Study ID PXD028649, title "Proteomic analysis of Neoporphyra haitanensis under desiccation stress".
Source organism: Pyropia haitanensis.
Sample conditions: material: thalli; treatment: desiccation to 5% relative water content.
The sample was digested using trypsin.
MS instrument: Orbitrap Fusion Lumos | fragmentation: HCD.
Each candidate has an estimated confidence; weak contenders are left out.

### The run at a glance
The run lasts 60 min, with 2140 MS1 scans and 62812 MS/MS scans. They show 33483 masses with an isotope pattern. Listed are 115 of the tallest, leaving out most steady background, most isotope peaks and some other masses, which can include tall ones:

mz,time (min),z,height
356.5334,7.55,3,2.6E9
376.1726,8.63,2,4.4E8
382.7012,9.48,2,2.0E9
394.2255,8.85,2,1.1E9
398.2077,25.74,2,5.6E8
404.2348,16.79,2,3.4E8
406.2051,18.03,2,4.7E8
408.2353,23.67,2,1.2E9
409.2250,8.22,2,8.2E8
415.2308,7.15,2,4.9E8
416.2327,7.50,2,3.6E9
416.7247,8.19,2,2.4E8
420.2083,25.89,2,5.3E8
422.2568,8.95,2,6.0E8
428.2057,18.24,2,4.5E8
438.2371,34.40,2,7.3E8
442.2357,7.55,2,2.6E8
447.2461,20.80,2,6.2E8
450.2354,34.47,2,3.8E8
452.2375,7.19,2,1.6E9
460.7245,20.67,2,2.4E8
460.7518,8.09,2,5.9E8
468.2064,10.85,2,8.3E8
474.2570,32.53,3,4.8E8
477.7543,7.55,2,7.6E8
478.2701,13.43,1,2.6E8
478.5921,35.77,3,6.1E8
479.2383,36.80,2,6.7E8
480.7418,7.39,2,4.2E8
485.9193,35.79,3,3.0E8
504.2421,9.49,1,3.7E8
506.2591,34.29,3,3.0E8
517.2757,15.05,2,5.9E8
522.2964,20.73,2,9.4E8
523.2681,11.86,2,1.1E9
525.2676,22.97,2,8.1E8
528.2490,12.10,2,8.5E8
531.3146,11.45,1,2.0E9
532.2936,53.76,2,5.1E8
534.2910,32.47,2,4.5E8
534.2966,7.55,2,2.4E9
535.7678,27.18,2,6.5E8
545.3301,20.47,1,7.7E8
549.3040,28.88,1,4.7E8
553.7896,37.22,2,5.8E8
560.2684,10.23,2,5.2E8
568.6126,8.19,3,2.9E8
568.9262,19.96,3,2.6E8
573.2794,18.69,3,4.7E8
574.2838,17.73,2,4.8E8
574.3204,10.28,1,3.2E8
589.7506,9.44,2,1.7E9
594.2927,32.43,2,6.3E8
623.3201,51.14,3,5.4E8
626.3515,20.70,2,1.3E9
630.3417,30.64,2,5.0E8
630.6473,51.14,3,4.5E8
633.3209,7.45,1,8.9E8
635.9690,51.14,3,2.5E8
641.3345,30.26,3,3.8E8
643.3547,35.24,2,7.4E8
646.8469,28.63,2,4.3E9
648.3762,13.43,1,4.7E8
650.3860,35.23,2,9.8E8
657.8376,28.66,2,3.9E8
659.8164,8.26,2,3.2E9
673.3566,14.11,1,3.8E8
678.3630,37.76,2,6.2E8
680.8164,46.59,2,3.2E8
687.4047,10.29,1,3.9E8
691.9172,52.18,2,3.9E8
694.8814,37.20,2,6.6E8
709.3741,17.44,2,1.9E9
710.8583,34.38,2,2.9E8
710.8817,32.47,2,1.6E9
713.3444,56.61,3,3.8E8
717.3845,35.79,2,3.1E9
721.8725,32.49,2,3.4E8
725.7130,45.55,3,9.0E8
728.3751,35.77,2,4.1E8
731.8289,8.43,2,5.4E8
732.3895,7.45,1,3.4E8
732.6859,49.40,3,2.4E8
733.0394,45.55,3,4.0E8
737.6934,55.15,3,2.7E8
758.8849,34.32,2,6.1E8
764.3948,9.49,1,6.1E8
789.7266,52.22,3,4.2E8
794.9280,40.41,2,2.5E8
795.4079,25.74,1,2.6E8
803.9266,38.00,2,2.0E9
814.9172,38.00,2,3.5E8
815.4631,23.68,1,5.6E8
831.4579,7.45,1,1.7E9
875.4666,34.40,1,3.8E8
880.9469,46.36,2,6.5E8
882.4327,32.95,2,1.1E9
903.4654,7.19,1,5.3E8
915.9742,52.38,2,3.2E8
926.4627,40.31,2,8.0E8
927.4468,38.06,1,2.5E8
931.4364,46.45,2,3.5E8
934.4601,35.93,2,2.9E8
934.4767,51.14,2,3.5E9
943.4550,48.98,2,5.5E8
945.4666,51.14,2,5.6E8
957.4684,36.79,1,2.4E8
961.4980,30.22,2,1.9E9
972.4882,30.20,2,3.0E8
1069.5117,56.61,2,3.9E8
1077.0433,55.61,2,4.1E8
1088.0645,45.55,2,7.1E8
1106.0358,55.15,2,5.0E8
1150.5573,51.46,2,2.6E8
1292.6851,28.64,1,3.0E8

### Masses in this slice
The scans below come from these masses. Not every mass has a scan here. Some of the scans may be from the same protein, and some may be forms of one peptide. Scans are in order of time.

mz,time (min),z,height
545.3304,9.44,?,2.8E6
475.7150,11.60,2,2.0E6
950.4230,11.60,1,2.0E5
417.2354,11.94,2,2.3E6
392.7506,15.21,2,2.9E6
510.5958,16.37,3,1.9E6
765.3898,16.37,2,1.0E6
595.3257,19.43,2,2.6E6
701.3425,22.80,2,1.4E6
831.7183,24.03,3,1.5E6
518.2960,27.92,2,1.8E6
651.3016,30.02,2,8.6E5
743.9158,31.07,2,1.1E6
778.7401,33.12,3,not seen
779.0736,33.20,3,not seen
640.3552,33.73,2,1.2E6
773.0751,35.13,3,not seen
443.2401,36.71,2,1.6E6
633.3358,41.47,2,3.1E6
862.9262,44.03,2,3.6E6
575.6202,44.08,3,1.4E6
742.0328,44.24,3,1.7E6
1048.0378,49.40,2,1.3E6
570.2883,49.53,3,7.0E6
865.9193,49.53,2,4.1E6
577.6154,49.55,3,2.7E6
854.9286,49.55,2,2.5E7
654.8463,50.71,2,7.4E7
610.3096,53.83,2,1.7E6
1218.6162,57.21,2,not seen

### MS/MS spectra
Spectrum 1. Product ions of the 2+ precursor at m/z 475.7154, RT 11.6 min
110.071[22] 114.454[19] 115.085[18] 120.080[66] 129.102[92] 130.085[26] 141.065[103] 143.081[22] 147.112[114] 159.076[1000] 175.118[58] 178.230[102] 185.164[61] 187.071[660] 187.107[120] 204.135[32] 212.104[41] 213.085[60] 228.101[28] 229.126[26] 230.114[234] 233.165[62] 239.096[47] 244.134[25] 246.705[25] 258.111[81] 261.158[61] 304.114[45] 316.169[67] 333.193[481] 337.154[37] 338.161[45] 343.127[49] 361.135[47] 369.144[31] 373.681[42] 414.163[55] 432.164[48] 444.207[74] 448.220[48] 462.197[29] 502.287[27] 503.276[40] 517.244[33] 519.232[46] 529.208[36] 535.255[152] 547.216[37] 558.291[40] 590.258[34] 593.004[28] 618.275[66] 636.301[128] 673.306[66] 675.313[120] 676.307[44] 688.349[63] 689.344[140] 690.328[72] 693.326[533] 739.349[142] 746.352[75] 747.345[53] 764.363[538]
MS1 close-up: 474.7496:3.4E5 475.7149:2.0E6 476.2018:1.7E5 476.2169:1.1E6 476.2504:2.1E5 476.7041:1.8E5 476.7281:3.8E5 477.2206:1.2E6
Identified fragments:
129.102 → y1-H2O
130.085 → y1-NH3
143.081 → internal AA
147.112 → y1
159.076 → a2
187.071 → b2
230.114 → a3
258.111 → b3
304.114 → internal TSD
316.169 → y2-NH3
333.193 → y2
338.161 → y6-H2O++
361.135 → internal GTSD
373.681 → y7-H2O++
448.220 → y3
517.244 → y4-H2O
535.255 → y4
636.301 → y5
675.313 → y6-H2O
676.307 → y6-NH3
693.326 → y6
746.352 → y7-H2O
747.345 → y7-NH3
764.363 → y7
Peptide call: DAAGTSDWK [confident]
From: Uncharacterized protein (I4F81_011650, A0ACC3CGW6, Pyropia yezoensis)

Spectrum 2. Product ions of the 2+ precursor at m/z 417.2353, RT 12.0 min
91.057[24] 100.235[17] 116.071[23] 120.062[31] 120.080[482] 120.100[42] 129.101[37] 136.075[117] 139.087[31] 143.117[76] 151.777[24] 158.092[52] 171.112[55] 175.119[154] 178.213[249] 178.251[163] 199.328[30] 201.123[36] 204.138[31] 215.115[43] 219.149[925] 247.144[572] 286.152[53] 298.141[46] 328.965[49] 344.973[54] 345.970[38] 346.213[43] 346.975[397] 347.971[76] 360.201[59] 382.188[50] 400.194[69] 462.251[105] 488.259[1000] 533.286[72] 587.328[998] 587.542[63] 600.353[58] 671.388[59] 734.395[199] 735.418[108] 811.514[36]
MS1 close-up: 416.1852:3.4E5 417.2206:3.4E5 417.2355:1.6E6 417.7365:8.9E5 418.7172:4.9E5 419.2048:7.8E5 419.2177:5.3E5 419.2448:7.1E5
Identified fragments:
120.080 → immonium F
143.117 → internal VA-CO
158.092 → y1-NH3
171.112 → internal VA
175.119 → y1
215.115 → y2-NH3
219.149 → a2
247.144 → b2
286.152 → y3-NH3
346.213 → b3
360.201 → y4
400.194 → y5-NH3
488.259 → y6
587.328 → y7
734.395 → y8
Peptide call: VFVAGGAGR [probable]
From: Uncharacterized protein (I4F81_001335, A0ACC3BL98, Pyropia yezoensis)

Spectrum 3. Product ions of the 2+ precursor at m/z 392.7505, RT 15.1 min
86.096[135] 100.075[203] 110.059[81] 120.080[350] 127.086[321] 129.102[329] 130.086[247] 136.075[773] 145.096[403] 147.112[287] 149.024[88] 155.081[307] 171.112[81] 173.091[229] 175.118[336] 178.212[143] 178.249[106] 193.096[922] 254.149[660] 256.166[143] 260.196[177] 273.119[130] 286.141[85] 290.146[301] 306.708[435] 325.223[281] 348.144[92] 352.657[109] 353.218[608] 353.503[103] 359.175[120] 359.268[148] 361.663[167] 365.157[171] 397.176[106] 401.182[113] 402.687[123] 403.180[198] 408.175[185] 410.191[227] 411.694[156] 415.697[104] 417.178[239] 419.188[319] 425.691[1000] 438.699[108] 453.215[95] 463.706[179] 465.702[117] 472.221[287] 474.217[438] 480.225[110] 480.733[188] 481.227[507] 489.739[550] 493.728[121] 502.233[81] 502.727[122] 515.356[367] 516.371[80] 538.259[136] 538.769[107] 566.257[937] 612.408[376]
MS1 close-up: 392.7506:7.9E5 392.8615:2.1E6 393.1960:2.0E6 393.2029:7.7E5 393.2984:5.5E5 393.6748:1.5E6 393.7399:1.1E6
Identified fragments:
86.096 → immonium L/I
129.102 → y1-H2O
130.086 → y1-NH3
145.096 → a2
147.112 → y1
155.081 → b2-H2O
173.091 → b2
260.196 → y2
306.708 → y6++
359.268 → y3
515.356 → y5
612.408 → y6
Peptide call: ATPGVVIK [likely]
From: Uncharacterized protein (I4F81_011650, A0ACC3CGW6, Pyropia yezoensis), if the peptide is right

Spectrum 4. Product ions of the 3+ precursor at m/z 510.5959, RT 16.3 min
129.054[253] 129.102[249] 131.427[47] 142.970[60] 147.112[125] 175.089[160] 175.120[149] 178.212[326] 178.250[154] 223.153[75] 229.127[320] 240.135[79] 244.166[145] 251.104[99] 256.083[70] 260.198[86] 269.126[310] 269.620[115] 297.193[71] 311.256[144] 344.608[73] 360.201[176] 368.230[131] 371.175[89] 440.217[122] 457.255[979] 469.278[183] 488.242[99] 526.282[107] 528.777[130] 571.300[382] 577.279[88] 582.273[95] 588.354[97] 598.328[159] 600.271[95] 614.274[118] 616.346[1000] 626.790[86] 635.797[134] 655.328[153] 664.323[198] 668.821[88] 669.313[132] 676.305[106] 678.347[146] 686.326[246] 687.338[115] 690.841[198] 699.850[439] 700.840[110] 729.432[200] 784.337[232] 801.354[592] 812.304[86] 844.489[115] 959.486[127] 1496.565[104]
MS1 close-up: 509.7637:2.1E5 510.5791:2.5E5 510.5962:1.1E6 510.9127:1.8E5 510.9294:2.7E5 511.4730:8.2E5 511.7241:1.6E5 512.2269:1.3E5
Identified fragments:
175.120 → y1
229.127 → y4++
240.135 → internal PAA
297.193 → b3
360.201 → y3
368.230 → b4
457.255 → y4
469.278 → b5
571.300 → y5
577.279 → b11-NH3++
588.354 → a6
598.328 → b6-H2O
616.346 → b6
686.326 → y6
729.432 → b7
784.337 → y7-NH3
801.354 → y7
959.486 → b9
Peptide call: KPAATFIDDNPNAR [confident]
From: Uncharacterized protein (I4F81_011650, A0ACC3CGW6, Pyropia yezoensis)

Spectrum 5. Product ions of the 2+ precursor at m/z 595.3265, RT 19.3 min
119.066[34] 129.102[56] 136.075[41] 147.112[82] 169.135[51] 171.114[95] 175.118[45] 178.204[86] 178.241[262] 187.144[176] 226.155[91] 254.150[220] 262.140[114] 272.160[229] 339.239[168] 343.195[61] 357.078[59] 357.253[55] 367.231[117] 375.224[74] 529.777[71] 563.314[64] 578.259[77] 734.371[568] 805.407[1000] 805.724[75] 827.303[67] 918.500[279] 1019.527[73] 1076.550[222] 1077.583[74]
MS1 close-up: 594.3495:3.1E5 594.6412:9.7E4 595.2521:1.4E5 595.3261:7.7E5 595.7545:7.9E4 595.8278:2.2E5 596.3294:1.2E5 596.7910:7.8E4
Identified fragments:
129.102 → y1-H2O
147.112 → y1
171.114 → b2
254.150 → b3-H2O
262.140 → y2
272.160 → b3
343.195 → internal GTIA
367.231 → b4-H2O
375.224 → y3
529.777 → y11-H2O++
563.314 → y5
734.371 → y7
805.407 → y8
918.500 → y9
1019.527 → y10
1076.550 → y11
Peptide call: LGTIAGNTSLDK [confident]
From: Uncharacterized protein (I4F81_010315, A0ACC3CDF9, Pyropia yezoensis)

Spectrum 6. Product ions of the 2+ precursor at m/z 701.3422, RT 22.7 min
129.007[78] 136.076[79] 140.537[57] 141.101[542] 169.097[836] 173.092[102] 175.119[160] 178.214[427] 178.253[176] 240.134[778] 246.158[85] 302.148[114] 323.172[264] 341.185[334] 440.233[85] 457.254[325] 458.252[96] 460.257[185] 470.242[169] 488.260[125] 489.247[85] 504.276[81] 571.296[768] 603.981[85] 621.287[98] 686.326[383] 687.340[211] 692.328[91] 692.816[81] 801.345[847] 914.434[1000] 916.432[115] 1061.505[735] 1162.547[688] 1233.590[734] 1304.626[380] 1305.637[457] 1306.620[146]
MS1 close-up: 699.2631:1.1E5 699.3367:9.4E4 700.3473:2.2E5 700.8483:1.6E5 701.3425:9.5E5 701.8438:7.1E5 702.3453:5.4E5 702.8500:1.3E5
Against scan 4, the neutral mass is about 128.10 Da lighter. Recurring here: scan 4's y1, y4, y5, y6 and y7. Shifted by that mass: scan 4's b3 to 169.097 (b2 here), b4 to 240.134 (b3 here), b5 to 341.185 (b4 here), b6 to 488.260 (b5 here).
Identified fragments:
141.101 → a2
169.097 → b2
173.092 → internal AT
175.119 → y1
240.134 → b3
246.158 → y2
323.172 → b4-H2O
341.185 → b4
440.233 → y4-NH3
457.254 → y4
460.257 → a5
470.242 → b5-H2O
488.260 → b5
571.296 → y5
686.326 → y6
692.328 → precursor-H2O++
692.816 → precursor-NH3++
801.345 → y7
914.434 → y8
1061.505 → y9
1162.547 → y10
1233.590 → y11
1304.626 → y12
1305.637 → y12 M+1
Peptide call: PAATFIDDNPNAR [confident]
From: Uncharacterized protein (I4F81_011650, A0ACC3CGW6, Pyropia yezoensis)

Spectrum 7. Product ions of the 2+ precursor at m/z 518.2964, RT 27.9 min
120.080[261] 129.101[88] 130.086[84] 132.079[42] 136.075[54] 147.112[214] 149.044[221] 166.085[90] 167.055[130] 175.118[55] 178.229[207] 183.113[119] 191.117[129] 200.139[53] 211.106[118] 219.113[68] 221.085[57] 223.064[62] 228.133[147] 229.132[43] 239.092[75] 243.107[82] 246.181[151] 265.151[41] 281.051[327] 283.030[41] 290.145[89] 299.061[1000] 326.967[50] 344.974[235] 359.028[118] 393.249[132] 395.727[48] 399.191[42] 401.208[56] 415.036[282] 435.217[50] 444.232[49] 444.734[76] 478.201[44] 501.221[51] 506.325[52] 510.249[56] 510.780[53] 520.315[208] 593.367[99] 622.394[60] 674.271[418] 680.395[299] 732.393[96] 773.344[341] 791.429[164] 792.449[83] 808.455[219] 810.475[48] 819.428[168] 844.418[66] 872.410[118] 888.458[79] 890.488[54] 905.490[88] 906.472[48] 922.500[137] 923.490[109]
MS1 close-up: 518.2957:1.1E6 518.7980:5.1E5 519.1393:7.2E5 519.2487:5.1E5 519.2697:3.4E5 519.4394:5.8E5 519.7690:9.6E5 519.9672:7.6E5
Identified fragments:
120.080 → immonium F
129.101 → y1-H2O
130.086 → y1-NH3
147.112 → y1
200.139 → a2
211.106 → b2-NH3
228.133 → b2
246.181 → y2
393.249 → y3
395.727 → y7-H2O++
593.367 → y5
680.395 → y6
791.429 → y7-NH3
808.455 → y7
922.500 → y8
Peptide call: LNQSSLFVK [confident]
From: Cytochrome c oxidase subunit 2 (cox2, I0B716, Pyropia yezoensis)

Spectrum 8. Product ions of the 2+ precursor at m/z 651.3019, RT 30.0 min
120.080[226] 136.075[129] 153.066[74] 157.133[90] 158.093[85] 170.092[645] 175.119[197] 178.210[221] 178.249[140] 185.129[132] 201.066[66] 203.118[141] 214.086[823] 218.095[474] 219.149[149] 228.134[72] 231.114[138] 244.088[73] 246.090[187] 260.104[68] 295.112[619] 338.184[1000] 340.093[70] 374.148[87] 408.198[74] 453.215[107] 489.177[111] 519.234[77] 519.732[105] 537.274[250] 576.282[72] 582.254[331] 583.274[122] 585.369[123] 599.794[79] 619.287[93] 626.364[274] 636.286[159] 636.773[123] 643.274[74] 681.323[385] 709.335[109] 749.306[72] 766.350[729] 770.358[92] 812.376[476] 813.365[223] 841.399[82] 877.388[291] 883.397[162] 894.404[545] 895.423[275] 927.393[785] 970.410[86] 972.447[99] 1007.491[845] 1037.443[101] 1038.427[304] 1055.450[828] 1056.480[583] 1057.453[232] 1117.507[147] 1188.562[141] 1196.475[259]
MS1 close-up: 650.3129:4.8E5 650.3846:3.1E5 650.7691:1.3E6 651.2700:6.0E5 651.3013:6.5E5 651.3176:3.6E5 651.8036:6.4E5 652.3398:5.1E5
Identified fragments:
120.080 → immonium F
158.093 → y1-NH3
175.119 → y1
231.114 → b2-CH4SO
295.112 → b2
408.198 → b3
519.234 → b4-NH3
537.274 → y4
709.335 → y6
766.350 → y7
877.388 → y8-NH3
894.404 → y8
1007.491 → y9
Peptide call: FM(+15.99)IQGGDFTNR [confident]
From: Uncharacterized protein (I4F81_004233, A0ACC3BUU5, Pyropia yezoensis)

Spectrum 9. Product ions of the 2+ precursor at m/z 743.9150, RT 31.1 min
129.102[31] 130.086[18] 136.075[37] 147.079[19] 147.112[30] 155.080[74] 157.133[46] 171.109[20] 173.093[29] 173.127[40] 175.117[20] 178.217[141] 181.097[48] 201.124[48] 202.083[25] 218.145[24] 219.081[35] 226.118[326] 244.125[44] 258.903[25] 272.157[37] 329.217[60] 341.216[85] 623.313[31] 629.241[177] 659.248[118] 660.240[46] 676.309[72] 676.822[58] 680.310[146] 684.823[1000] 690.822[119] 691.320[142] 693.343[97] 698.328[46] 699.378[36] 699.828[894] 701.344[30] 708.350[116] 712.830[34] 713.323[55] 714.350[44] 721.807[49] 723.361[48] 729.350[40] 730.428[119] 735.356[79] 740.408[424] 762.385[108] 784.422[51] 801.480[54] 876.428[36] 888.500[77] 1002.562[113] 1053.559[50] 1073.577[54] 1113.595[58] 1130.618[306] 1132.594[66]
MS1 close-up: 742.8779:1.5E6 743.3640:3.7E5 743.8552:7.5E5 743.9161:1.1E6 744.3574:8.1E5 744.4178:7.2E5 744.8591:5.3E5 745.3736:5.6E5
Identified fragments:
129.102 → y1-H2O
130.086 → y1-NH3
147.112 → y1
155.080 → b2-H2O
173.093 → b2
226.118 → b3-H2O
244.125 → b3
699.378 → y15-H2O++
730.428 → y7
801.480 → y8
888.500 → y9
1002.562 → y10
1073.577 → y11
1113.595 → y12-NH3
1130.618 → y12
Peptide call: ATAIGANSAAAQSILK [confident]
From: Uncharacterized protein (I4F81_004025, A0ACC3BVE1, Pyropia yezoensis)

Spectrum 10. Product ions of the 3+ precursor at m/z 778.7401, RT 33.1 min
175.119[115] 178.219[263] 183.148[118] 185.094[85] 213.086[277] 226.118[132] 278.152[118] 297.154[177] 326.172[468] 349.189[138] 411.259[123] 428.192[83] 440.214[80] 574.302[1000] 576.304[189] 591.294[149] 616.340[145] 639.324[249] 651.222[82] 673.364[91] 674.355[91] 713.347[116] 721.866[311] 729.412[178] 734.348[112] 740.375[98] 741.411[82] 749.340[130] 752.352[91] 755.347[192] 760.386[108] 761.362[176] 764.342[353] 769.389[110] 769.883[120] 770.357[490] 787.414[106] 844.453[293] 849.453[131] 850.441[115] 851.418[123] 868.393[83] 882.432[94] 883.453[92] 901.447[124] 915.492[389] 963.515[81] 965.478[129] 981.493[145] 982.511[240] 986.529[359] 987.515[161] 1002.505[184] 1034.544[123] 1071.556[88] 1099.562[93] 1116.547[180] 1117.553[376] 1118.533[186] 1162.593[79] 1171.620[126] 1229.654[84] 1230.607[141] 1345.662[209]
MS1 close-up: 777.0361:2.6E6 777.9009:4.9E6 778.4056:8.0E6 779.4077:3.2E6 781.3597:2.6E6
Identified fragments:
175.119 → y1
616.340 → y5
639.324 → b5
674.355 → b13++
729.412 → y6
734.348 → y15-NH3++
844.453 → y7
849.453 → b7
850.441 → b17-H2O++
915.492 → y8
963.515 → b9
986.529 → y9
1034.544 → b10
1071.556 → b21-NH3++
1162.593 → b11
1171.620 → y11
Peptide call: IM(+15.99)IHQPLGGAQGQAADIEIQAR as its M+1 isotope [confident]
From: Uncharacterized protein (I4F81_007564, A0ACC3C4E2, Pyropia yezoensis)

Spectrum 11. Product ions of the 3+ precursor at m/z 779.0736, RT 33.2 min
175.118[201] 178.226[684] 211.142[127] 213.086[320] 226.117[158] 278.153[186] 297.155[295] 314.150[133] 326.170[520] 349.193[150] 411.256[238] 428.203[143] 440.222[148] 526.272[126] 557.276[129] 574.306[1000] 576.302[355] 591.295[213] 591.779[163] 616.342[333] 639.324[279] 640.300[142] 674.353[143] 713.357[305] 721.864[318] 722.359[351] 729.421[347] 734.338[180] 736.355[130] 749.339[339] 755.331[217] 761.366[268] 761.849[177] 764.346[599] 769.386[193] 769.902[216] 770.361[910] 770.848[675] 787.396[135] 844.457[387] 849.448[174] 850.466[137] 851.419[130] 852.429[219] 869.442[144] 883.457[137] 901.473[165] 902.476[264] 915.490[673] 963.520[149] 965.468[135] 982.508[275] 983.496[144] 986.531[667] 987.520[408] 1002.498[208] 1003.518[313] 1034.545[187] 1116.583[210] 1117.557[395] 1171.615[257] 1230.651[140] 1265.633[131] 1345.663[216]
Identified fragments:
175.118 → y1
616.342 → y5
639.324 → b5
674.353 → b13++
729.421 → y6
844.457 → y7
915.490 → y8
963.520 → b9
986.531 → y9
1034.545 → b10
1171.615 → y11
Peptide call: IM(+15.99)IHQPLGGAQGQAADIEIQAR as its M+2 isotope [probable]
From: Uncharacterized protein (I4F81_007564, A0ACC3C4E2, Pyropia yezoensis)

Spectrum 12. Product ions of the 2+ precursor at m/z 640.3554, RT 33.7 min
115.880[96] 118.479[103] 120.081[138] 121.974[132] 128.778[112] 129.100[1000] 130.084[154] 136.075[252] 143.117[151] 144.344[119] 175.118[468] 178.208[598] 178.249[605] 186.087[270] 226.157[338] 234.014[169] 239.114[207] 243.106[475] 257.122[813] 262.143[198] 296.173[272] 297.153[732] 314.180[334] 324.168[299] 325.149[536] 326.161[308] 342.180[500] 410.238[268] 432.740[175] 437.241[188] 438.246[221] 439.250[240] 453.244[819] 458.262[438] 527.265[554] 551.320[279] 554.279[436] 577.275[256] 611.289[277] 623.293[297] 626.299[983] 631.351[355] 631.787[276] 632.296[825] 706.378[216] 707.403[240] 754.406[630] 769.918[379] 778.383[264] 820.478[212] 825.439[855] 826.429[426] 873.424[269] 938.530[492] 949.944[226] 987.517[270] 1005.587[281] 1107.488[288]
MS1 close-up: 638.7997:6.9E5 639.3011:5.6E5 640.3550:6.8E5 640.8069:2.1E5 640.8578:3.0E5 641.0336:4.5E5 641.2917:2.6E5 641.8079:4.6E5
Identified fragments:
186.087 → b2
239.114 → y2-H2O
243.106 → b3
257.122 → y2
314.180 → a4
324.168 → b4-H2O
325.149 → b4-NH3
342.180 → b4
453.244 → y4
631.351 → precursor-H2O++
754.406 → y7
825.439 → y8
938.530 → y9
1005.587 → b11-H2O
Peptide call: QGGVIASITPVHT [confident]
From: Uncharacterized protein (I4F81_010315, A0ACC3CDF9, Pyropia yezoensis)

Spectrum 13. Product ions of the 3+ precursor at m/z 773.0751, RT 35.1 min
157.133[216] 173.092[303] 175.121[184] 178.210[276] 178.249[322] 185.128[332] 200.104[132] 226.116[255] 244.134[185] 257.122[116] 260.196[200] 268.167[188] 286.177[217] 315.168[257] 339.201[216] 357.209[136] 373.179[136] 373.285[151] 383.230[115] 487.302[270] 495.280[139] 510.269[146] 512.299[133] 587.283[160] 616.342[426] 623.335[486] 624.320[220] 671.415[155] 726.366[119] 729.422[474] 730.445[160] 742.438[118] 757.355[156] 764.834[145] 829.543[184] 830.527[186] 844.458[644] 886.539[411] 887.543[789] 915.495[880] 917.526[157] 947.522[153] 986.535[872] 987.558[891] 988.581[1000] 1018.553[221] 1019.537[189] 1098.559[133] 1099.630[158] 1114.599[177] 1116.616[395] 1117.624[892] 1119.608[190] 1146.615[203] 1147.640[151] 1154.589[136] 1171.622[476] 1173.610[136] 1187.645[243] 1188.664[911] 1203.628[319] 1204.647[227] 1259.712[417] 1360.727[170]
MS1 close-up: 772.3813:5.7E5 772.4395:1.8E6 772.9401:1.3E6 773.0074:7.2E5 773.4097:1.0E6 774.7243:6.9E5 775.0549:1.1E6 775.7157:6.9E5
Identified fragments:
175.121 → y1
268.167 → internal PLG
487.302 → y4
495.280 → b4
616.342 → y5
623.335 → b5
729.422 → y6
844.458 → y7
915.495 → y8
947.522 → b9
986.535 → y9
1018.553 → b10
1114.599 → y10
1146.615 → b11
1154.589 → y11-NH3
1171.622 → y11
1203.628 → b12
Peptide call: IMIHQPLGGAQGQAADIEIQAR [confident]
From: Uncharacterized protein (I4F81_007564, A0ACC3C4E2, Pyropia yezoensis)

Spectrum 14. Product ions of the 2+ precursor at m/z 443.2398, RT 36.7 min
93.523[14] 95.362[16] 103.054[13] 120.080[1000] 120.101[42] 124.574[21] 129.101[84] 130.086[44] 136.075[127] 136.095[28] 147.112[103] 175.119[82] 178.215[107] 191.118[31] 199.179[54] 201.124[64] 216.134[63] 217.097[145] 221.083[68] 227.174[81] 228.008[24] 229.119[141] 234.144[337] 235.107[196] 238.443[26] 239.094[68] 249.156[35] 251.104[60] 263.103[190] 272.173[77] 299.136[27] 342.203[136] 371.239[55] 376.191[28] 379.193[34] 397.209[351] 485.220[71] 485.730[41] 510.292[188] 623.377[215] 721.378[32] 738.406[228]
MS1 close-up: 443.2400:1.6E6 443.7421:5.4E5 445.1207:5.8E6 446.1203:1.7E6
Identified fragments:
120.080 → immonium F
129.101 → y1-H2O
130.086 → y1-NH3
136.075 → immonium Y
147.112 → y1
199.179 → internal LL-CO
201.124 → internal DL-CO
216.134 → y2-H2O
227.174 → internal LL
229.119 → internal DL
234.144 → y2
235.107 → a2
251.104 → internal YS
263.103 → b2
342.203 → internal DLL
376.191 → b3
379.193 → y3-H2O
397.209 → y3
510.292 → y4
623.377 → y5
721.378 → y6-NH3
738.406 → y6
Peptide call: FDLLYSK [confident]
From: Uncharacterized protein (I4F81_006455, A0ACC3C158, Pyropia yezoensis)

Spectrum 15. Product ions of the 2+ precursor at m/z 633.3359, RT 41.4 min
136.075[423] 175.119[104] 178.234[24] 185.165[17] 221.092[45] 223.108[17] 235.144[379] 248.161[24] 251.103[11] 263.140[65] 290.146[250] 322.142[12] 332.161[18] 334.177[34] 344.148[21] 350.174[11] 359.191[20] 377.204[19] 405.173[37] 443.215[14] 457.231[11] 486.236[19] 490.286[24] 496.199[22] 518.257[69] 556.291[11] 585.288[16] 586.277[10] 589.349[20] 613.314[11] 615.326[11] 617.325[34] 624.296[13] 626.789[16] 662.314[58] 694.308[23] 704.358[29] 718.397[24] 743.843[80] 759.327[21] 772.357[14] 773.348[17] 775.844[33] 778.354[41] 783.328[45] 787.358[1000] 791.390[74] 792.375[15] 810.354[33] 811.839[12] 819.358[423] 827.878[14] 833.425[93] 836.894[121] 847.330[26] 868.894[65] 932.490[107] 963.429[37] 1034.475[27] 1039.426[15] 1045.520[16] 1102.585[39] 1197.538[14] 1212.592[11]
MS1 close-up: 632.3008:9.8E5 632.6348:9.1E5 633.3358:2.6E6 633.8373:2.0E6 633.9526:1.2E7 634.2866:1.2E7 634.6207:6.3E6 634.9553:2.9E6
Identified fragments:
136.075 → immonium Y
221.092 → b2
248.161 → y2
334.177 → b3
359.191 → y3-H2O
377.204 → y3
490.286 → y4
589.349 → y5
718.397 → y6
833.425 → y7
932.490 → y8
1102.585 → y10
Peptide call: YGIVDEVIETK [confident]
From: Uncharacterized protein (I4F81_007564, A0ACC3C4E2, Pyropia yezoensis)

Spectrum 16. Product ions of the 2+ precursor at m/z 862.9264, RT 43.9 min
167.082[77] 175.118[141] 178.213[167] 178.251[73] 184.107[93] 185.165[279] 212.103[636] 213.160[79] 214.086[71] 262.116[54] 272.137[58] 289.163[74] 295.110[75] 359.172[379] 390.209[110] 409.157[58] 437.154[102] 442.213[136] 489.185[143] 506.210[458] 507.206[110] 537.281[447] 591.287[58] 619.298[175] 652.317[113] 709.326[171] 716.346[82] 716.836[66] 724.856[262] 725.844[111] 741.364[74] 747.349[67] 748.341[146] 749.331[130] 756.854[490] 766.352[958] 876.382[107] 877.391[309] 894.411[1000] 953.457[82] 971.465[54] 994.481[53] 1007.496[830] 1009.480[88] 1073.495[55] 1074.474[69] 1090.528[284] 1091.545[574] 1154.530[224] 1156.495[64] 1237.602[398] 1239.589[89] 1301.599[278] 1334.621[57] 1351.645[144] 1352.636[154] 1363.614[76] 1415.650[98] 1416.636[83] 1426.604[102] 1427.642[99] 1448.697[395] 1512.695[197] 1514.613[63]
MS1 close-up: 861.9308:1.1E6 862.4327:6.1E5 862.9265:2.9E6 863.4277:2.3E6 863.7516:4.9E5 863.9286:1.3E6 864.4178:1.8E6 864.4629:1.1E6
Against scan 8, this peptide measures about 423.25 Da heavier. The peaks in common include that scan's y1, y4, y6, y7, y8 and y9.
Identified fragments:
175.118 → y1
184.107 → internal PN-CO
185.165 → a2
212.103 → internal PN
213.160 → b2
272.137 → y2-NH3
289.163 → y2
295.110 → internal FM(+15.99)
359.172 → internal PNF
390.209 → y3
409.157 → internal NFM(+15.99)
506.210 → internal PNFM(+15.99)
537.281 → y4
709.326 → y6
724.856 → y13-CH4SO++
747.349 → internal PNFM(+15.99)IQ
748.341 → y7-H2O
749.331 → y7-NH3
756.854 → y13++
766.352 → y7
877.391 → y8-NH3
894.411 → y8
1007.496 → y9
1090.528 → y10-CH4SO
1154.530 → y10
1237.602 → y11-CH4SO
1301.599 → y11
1351.645 → y12-CH4SO
1415.650 → y12
1448.697 → y13-CH4SO
1512.695 → y13
Peptide call: VIPNFM(+15.99)IQGGDFTNR [confident]
From: Uncharacterized protein (I4F81_004233, A0ACC3BUU5, Pyropia yezoensis)

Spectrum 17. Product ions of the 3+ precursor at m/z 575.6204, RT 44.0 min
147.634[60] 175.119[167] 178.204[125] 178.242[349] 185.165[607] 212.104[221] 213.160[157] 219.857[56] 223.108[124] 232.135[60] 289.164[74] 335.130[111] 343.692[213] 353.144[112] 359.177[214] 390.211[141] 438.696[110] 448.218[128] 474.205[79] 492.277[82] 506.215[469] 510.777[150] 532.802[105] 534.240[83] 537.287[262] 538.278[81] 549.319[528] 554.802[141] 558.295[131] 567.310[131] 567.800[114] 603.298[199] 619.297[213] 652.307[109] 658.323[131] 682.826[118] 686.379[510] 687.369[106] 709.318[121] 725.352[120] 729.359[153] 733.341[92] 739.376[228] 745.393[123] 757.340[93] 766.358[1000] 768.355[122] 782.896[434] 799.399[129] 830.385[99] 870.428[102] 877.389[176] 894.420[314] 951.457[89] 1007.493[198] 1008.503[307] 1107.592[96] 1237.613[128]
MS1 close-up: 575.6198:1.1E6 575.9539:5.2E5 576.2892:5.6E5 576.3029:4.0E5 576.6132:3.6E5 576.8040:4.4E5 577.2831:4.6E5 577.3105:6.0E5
Same neutral mass as scan 16, in a different charge state and at about the same time. The peaks in common include scan 16's y1, y2, y3, y4, y6, y7, y8 and y9.
Identified fragments:
175.119 → y1
185.165 → a2
213.160 → b2
289.164 → y2
390.211 → y3
438.696 → y8-H2O++
537.287 → y4
652.307 → y5
709.318 → y6
766.358 → y7
877.389 → y8-NH3
894.420 → y8
1007.493 → y9
Peptide call: VIPNFM(+15.99)IQGGDFTNR [confident]
From: Uncharacterized protein (I4F81_004233, A0ACC3BUU5, Pyropia yezoensis)

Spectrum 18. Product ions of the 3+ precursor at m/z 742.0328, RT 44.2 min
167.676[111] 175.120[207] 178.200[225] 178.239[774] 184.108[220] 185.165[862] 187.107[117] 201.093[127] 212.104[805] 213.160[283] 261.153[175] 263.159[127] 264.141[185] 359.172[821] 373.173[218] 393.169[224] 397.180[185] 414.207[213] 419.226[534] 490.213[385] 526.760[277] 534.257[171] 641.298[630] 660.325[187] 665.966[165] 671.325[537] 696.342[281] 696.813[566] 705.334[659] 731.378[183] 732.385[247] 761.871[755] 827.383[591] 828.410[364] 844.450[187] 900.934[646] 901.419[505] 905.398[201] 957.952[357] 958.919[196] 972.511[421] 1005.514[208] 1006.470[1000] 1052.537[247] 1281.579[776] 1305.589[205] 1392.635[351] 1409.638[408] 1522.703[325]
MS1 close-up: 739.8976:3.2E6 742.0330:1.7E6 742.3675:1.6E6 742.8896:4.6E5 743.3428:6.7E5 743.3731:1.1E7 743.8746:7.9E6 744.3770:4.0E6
Identified fragments:
184.108 → internal PN-CO
185.165 → a2
187.107 → y2-NH3
212.104 → internal PN
213.160 → b2
261.153 → y3
359.172 → internal PNF
419.226 → y5
490.213 → internal PNFM
526.760 → y10++
534.257 → y6
641.298 → y13++
696.813 → y14-NH3++
705.334 → y14++
761.871 → y15++
827.383 → y16++
900.934 → y17++
957.952 → y18++
1006.470 → y19++
1281.579 → y13
1392.635 → y14-NH3
1409.638 → y14
1522.703 → y15
Peptide call: VIPNFMIQGGDFTNRN(+0.98)GTGGK [probable]
From: Uncharacterized protein (I4F81_004233, A0ACC3BUU5, Pyropia yezoensis)

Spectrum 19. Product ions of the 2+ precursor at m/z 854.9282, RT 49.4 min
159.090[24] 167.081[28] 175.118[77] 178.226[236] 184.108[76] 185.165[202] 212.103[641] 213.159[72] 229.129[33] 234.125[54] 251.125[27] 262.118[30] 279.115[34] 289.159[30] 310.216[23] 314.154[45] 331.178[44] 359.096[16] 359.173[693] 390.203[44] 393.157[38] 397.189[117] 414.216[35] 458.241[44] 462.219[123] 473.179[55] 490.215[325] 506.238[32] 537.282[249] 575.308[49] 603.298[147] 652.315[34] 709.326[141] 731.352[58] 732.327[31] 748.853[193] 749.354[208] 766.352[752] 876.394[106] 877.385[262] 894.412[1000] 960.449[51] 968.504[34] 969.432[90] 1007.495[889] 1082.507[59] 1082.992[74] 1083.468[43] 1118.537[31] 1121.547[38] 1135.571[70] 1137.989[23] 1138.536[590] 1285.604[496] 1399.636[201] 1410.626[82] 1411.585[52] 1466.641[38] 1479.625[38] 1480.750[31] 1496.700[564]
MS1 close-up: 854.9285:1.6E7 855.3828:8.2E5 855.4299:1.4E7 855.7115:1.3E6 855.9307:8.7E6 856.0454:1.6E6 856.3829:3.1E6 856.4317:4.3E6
Against scan 16, the neutral mass is about 16.00 Da lighter. Recurring here: that scan's y1, y2, y3, y4, y6, y7, y8 and y9. Moved by the same mass, divided by the ion's charge: that scan's y10 to 1138.536, y11 to 1285.604, y12 to 1399.636, y13 to 1496.700, y13++ to 748.853.
Identified fragments:
175.118 → y1
184.108 → internal PN-CO
185.165 → a2
212.103 → internal PN
213.159 → b2
234.125 → internal NF-CO
262.118 → internal NF
279.115 → internal FM
289.159 → y2
310.216 → b3
359.173 → internal PNF
390.203 → y3
490.215 → internal PNFM
537.282 → y4
603.298 → internal PNFMI
652.315 → y5
709.326 → y6
731.352 → internal PNFMIQ
748.853 → y13++
749.354 → y13++ M+1
766.352 → y7
876.394 → y8-H2O
877.385 → y8-NH3
894.412 → y8
1007.495 → y9
1138.536 → y10
1285.604 → y11
1399.636 → y12
1496.700 → y13
Peptide call: VIPNFMIQGGDFTNR [confident]
From: Uncharacterized protein (I4F81_004233, A0ACC3BUU5, Pyropia yezoensis)

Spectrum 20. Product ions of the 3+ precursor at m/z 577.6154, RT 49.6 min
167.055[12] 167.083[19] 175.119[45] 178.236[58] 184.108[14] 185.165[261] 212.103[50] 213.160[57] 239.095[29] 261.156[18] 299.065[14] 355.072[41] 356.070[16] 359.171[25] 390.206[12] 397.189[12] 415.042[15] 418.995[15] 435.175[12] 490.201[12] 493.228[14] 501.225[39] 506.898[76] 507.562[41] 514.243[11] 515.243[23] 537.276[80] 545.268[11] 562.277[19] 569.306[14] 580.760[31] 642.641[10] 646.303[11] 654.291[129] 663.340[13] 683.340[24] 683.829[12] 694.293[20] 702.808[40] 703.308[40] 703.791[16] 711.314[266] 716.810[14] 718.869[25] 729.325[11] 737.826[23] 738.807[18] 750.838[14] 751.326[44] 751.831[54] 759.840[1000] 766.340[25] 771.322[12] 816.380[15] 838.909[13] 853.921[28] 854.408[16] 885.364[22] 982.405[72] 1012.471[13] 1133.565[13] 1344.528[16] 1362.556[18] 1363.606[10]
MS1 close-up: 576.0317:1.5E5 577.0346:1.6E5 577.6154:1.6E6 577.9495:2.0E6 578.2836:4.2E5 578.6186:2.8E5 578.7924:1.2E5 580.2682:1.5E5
Relative to scan 19, the neutral mass is about 21.98 Da heavier. The peaks in common include scan 19's b2, y1, y3 and y4. Shifted by that mass, divided by the ion's charge: that scan's y13++ to 759.840.
Identified fragments:
175.119 → y1
184.108 → internal PN-CO
185.165 → a2
212.103 → internal PN
213.160 → b2
359.171 → internal PNF
390.206 → y3
506.898 → y13+++
515.243 → y9++
537.276 → y4
580.760 → y10++
654.291 → y11++
702.808 → y12-NH3++
703.308 → y12-NH3++ M+1
711.314 → y12++
750.838 → y13-H2O++
751.326 → y13-NH3++
751.831 → y13-NH3++ M+1
759.840 → y13++
816.380 → y14++
Peptide call: VIPNFMIQGGDFTNR plus a sodium ion in place of a proton (+21.982 Da), site not determined [probable]
From: Uncharacterized protein (I4F81_004233, A0ACC3BUU5, Pyropia yezoensis)

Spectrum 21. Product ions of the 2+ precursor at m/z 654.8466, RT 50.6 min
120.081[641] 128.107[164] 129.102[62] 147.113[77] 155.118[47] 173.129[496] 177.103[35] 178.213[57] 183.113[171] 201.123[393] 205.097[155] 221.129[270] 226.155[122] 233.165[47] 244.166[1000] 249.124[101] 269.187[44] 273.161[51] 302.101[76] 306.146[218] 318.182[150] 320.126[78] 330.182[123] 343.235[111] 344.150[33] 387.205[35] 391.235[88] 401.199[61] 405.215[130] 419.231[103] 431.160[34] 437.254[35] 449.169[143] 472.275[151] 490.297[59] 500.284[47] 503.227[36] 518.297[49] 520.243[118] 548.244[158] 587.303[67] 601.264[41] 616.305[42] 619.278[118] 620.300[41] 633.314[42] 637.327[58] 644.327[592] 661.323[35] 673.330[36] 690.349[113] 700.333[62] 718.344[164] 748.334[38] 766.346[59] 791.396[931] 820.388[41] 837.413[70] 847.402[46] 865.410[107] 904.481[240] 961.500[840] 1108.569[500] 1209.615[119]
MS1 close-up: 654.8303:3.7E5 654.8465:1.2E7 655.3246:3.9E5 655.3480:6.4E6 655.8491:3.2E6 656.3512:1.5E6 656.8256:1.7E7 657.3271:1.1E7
Identified fragments: -
Peptide call: no reliable match

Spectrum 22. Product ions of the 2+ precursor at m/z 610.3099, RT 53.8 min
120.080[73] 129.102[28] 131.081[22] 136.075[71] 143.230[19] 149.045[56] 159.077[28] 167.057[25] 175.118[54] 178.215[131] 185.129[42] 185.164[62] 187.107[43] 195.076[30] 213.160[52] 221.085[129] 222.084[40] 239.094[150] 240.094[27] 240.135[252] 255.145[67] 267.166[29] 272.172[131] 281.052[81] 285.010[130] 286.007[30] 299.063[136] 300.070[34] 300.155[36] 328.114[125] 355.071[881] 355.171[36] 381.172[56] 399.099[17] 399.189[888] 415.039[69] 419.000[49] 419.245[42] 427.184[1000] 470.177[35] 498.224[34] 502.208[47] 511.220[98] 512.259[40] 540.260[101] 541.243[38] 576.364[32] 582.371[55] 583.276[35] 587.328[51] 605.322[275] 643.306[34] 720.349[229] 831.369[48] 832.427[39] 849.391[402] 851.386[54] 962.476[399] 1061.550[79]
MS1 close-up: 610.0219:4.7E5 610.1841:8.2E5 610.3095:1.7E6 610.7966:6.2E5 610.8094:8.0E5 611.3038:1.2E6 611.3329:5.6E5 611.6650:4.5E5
Identified fragments:
120.080 → immonium F
131.081 → a2
159.077 → b2
175.118 → y1
240.135 → b3-H2O
255.145 → y2-NH3
272.172 → y2
419.245 → y3
605.322 → y4
720.349 → y5
849.391 → y6
962.476 → y7
1061.550 → y8
Peptide call: GTVLEDWFPR [confident]
From: Uncharacterized protein (I4F81_002540, A0ACC3BQQ7, Pyropia yezoensis)

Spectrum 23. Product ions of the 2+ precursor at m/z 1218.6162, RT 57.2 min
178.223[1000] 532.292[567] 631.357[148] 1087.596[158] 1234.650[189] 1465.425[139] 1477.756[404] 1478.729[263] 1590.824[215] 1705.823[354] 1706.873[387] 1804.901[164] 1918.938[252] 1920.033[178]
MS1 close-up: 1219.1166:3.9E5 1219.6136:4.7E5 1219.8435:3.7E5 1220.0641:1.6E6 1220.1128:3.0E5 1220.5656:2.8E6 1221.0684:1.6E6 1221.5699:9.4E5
Identified fragments:
532.292 → y4
631.357 → y5
1087.596 → y9
1234.650 → y10
1477.756 → y12
1590.824 → y13
1705.823 → y14
1804.901 → y15
1918.938 → y16
Peptide call: FEGALNVDINEFQTNLVPYPR [probable]
From: Uncharacterized protein (I4F81_006455, A0ACC3C158, Pyropia yezoensis)

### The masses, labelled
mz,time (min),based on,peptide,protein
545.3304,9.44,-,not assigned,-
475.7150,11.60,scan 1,DAAGTSDWK,Uncharacterized protein (A0ACC3CGW6)
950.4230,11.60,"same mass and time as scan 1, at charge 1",DAAGTSDWK,Uncharacterized protein (A0ACC3CGW6)
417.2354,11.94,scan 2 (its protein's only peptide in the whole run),VFVAGGAGR,Uncharacterized protein (A0ACC3BL98) (rests on one peptide)
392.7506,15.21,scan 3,ATPGVVIK (uncertain),"Uncharacterized protein (A0ACC3CGW6), if the peptide is right"
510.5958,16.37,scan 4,KPAATFIDDNPNAR,Uncharacterized protein (A0ACC3CGW6)
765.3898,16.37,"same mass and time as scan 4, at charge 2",KPAATFIDDNPNAR,Uncharacterized protein (A0ACC3CGW6)
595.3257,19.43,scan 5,LGTIAGNTSLDK,Uncharacterized protein (A0ACC3CDF9)
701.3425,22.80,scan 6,PAATFIDDNPNAR,Uncharacterized protein (A0ACC3CGW6)
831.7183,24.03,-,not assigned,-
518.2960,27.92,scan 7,LNQSSLFVK,cox2
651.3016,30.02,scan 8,FM(+15.99)IQGGDFTNR,Uncharacterized protein (A0ACC3BUU5)
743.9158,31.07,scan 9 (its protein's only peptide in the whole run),ATAIGANSAAAQSILK,Uncharacterized protein (A0ACC3BVE1) (rests on one peptide)
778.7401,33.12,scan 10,IM(+15.99)IHQPLGGAQGQAADIEIQAR as its M+1 isotope,Uncharacterized protein (A0ACC3C4E2)
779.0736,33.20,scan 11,IM(+15.99)IHQPLGGAQGQAADIEIQAR as its M+2 isotope,Uncharacterized protein (A0ACC3C4E2)
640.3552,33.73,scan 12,QGGVIASITPVHT,Uncharacterized protein (A0ACC3CDF9)
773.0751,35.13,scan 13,IMIHQPLGGAQGQAADIEIQAR,Uncharacterized protein (A0ACC3C4E2)
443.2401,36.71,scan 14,FDLLYSK,Uncharacterized protein (A0ACC3C158)
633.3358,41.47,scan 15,YGIVDEVIETK,Uncharacterized protein (A0ACC3C4E2)
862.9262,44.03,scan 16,VIPNFM(+15.99)IQGGDFTNR,Uncharacterized protein (A0ACC3BUU5)
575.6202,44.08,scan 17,VIPNFM(+15.99)IQGGDFTNR,Uncharacterized protein (A0ACC3BUU5)
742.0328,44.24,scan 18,VIPNFMIQGGDFTNRN(+0.98)GTGGK,Uncharacterized protein (A0ACC3BUU5)
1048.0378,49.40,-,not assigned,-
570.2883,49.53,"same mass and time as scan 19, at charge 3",VIPNFMIQGGDFTNR,Uncharacterized protein (A0ACC3BUU5)
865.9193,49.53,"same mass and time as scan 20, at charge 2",VIPNFMIQGGDFTNR + a sodium ion in place of a proton (+21.982 Da) (site open),Uncharacterized protein (A0ACC3BUU5)
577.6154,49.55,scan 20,"VIPNFMIQGGDFTNR, carrying a sodium ion in place of a proton (+21.982 Da) at an undetermined site",Uncharacterized protein (A0ACC3BUU5)
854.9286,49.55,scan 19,VIPNFMIQGGDFTNR,Uncharacterized protein (A0ACC3BUU5)
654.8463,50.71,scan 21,not assigned,-
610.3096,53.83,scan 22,GTVLEDWFPR,Uncharacterized protein (A0ACC3BQQ7)
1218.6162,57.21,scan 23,FEGALNVDINEFQTNLVPYPR,Uncharacterized protein (A0ACC3C158)

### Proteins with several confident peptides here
- Scans 1, 4 and 6: 3 peptides of Uncharacterized protein (I4F81_011650, A0ACC3CGW6, Pyropia yezoensis). These scans cover residues 72-85 and 131-139 of its 165 residues. Scan 3 may belong here too.
- Scans 5 and 12: 2 peptides of Uncharacterized protein (I4F81_010315, A0ACC3CDF9, Pyropia yezoensis). These scans cover residues 42-53 and 359-371 of its 371 residues.
- Scans 8, 16, 17, 18, 19 and 20: 3 peptides of Uncharacterized protein (I4F81_004233, A0ACC3BUU5, Pyropia yezoensis). These scans cover residues 106-126 of its 215 residues.
- Scans 10, 11, 13 and 15: 2 peptides of Uncharacterized protein (I4F81_007564, A0ACC3C4E2, Pyropia yezoensis). These scans cover residues 175-196 and 238-248 of its 257 residues.
- Scans 14 and 23: 2 peptides of Uncharacterized protein (I4F81_006455, A0ACC3C158, Pyropia yezoensis). These scans cover residues 250-270 and 401-407 of its 413 residues.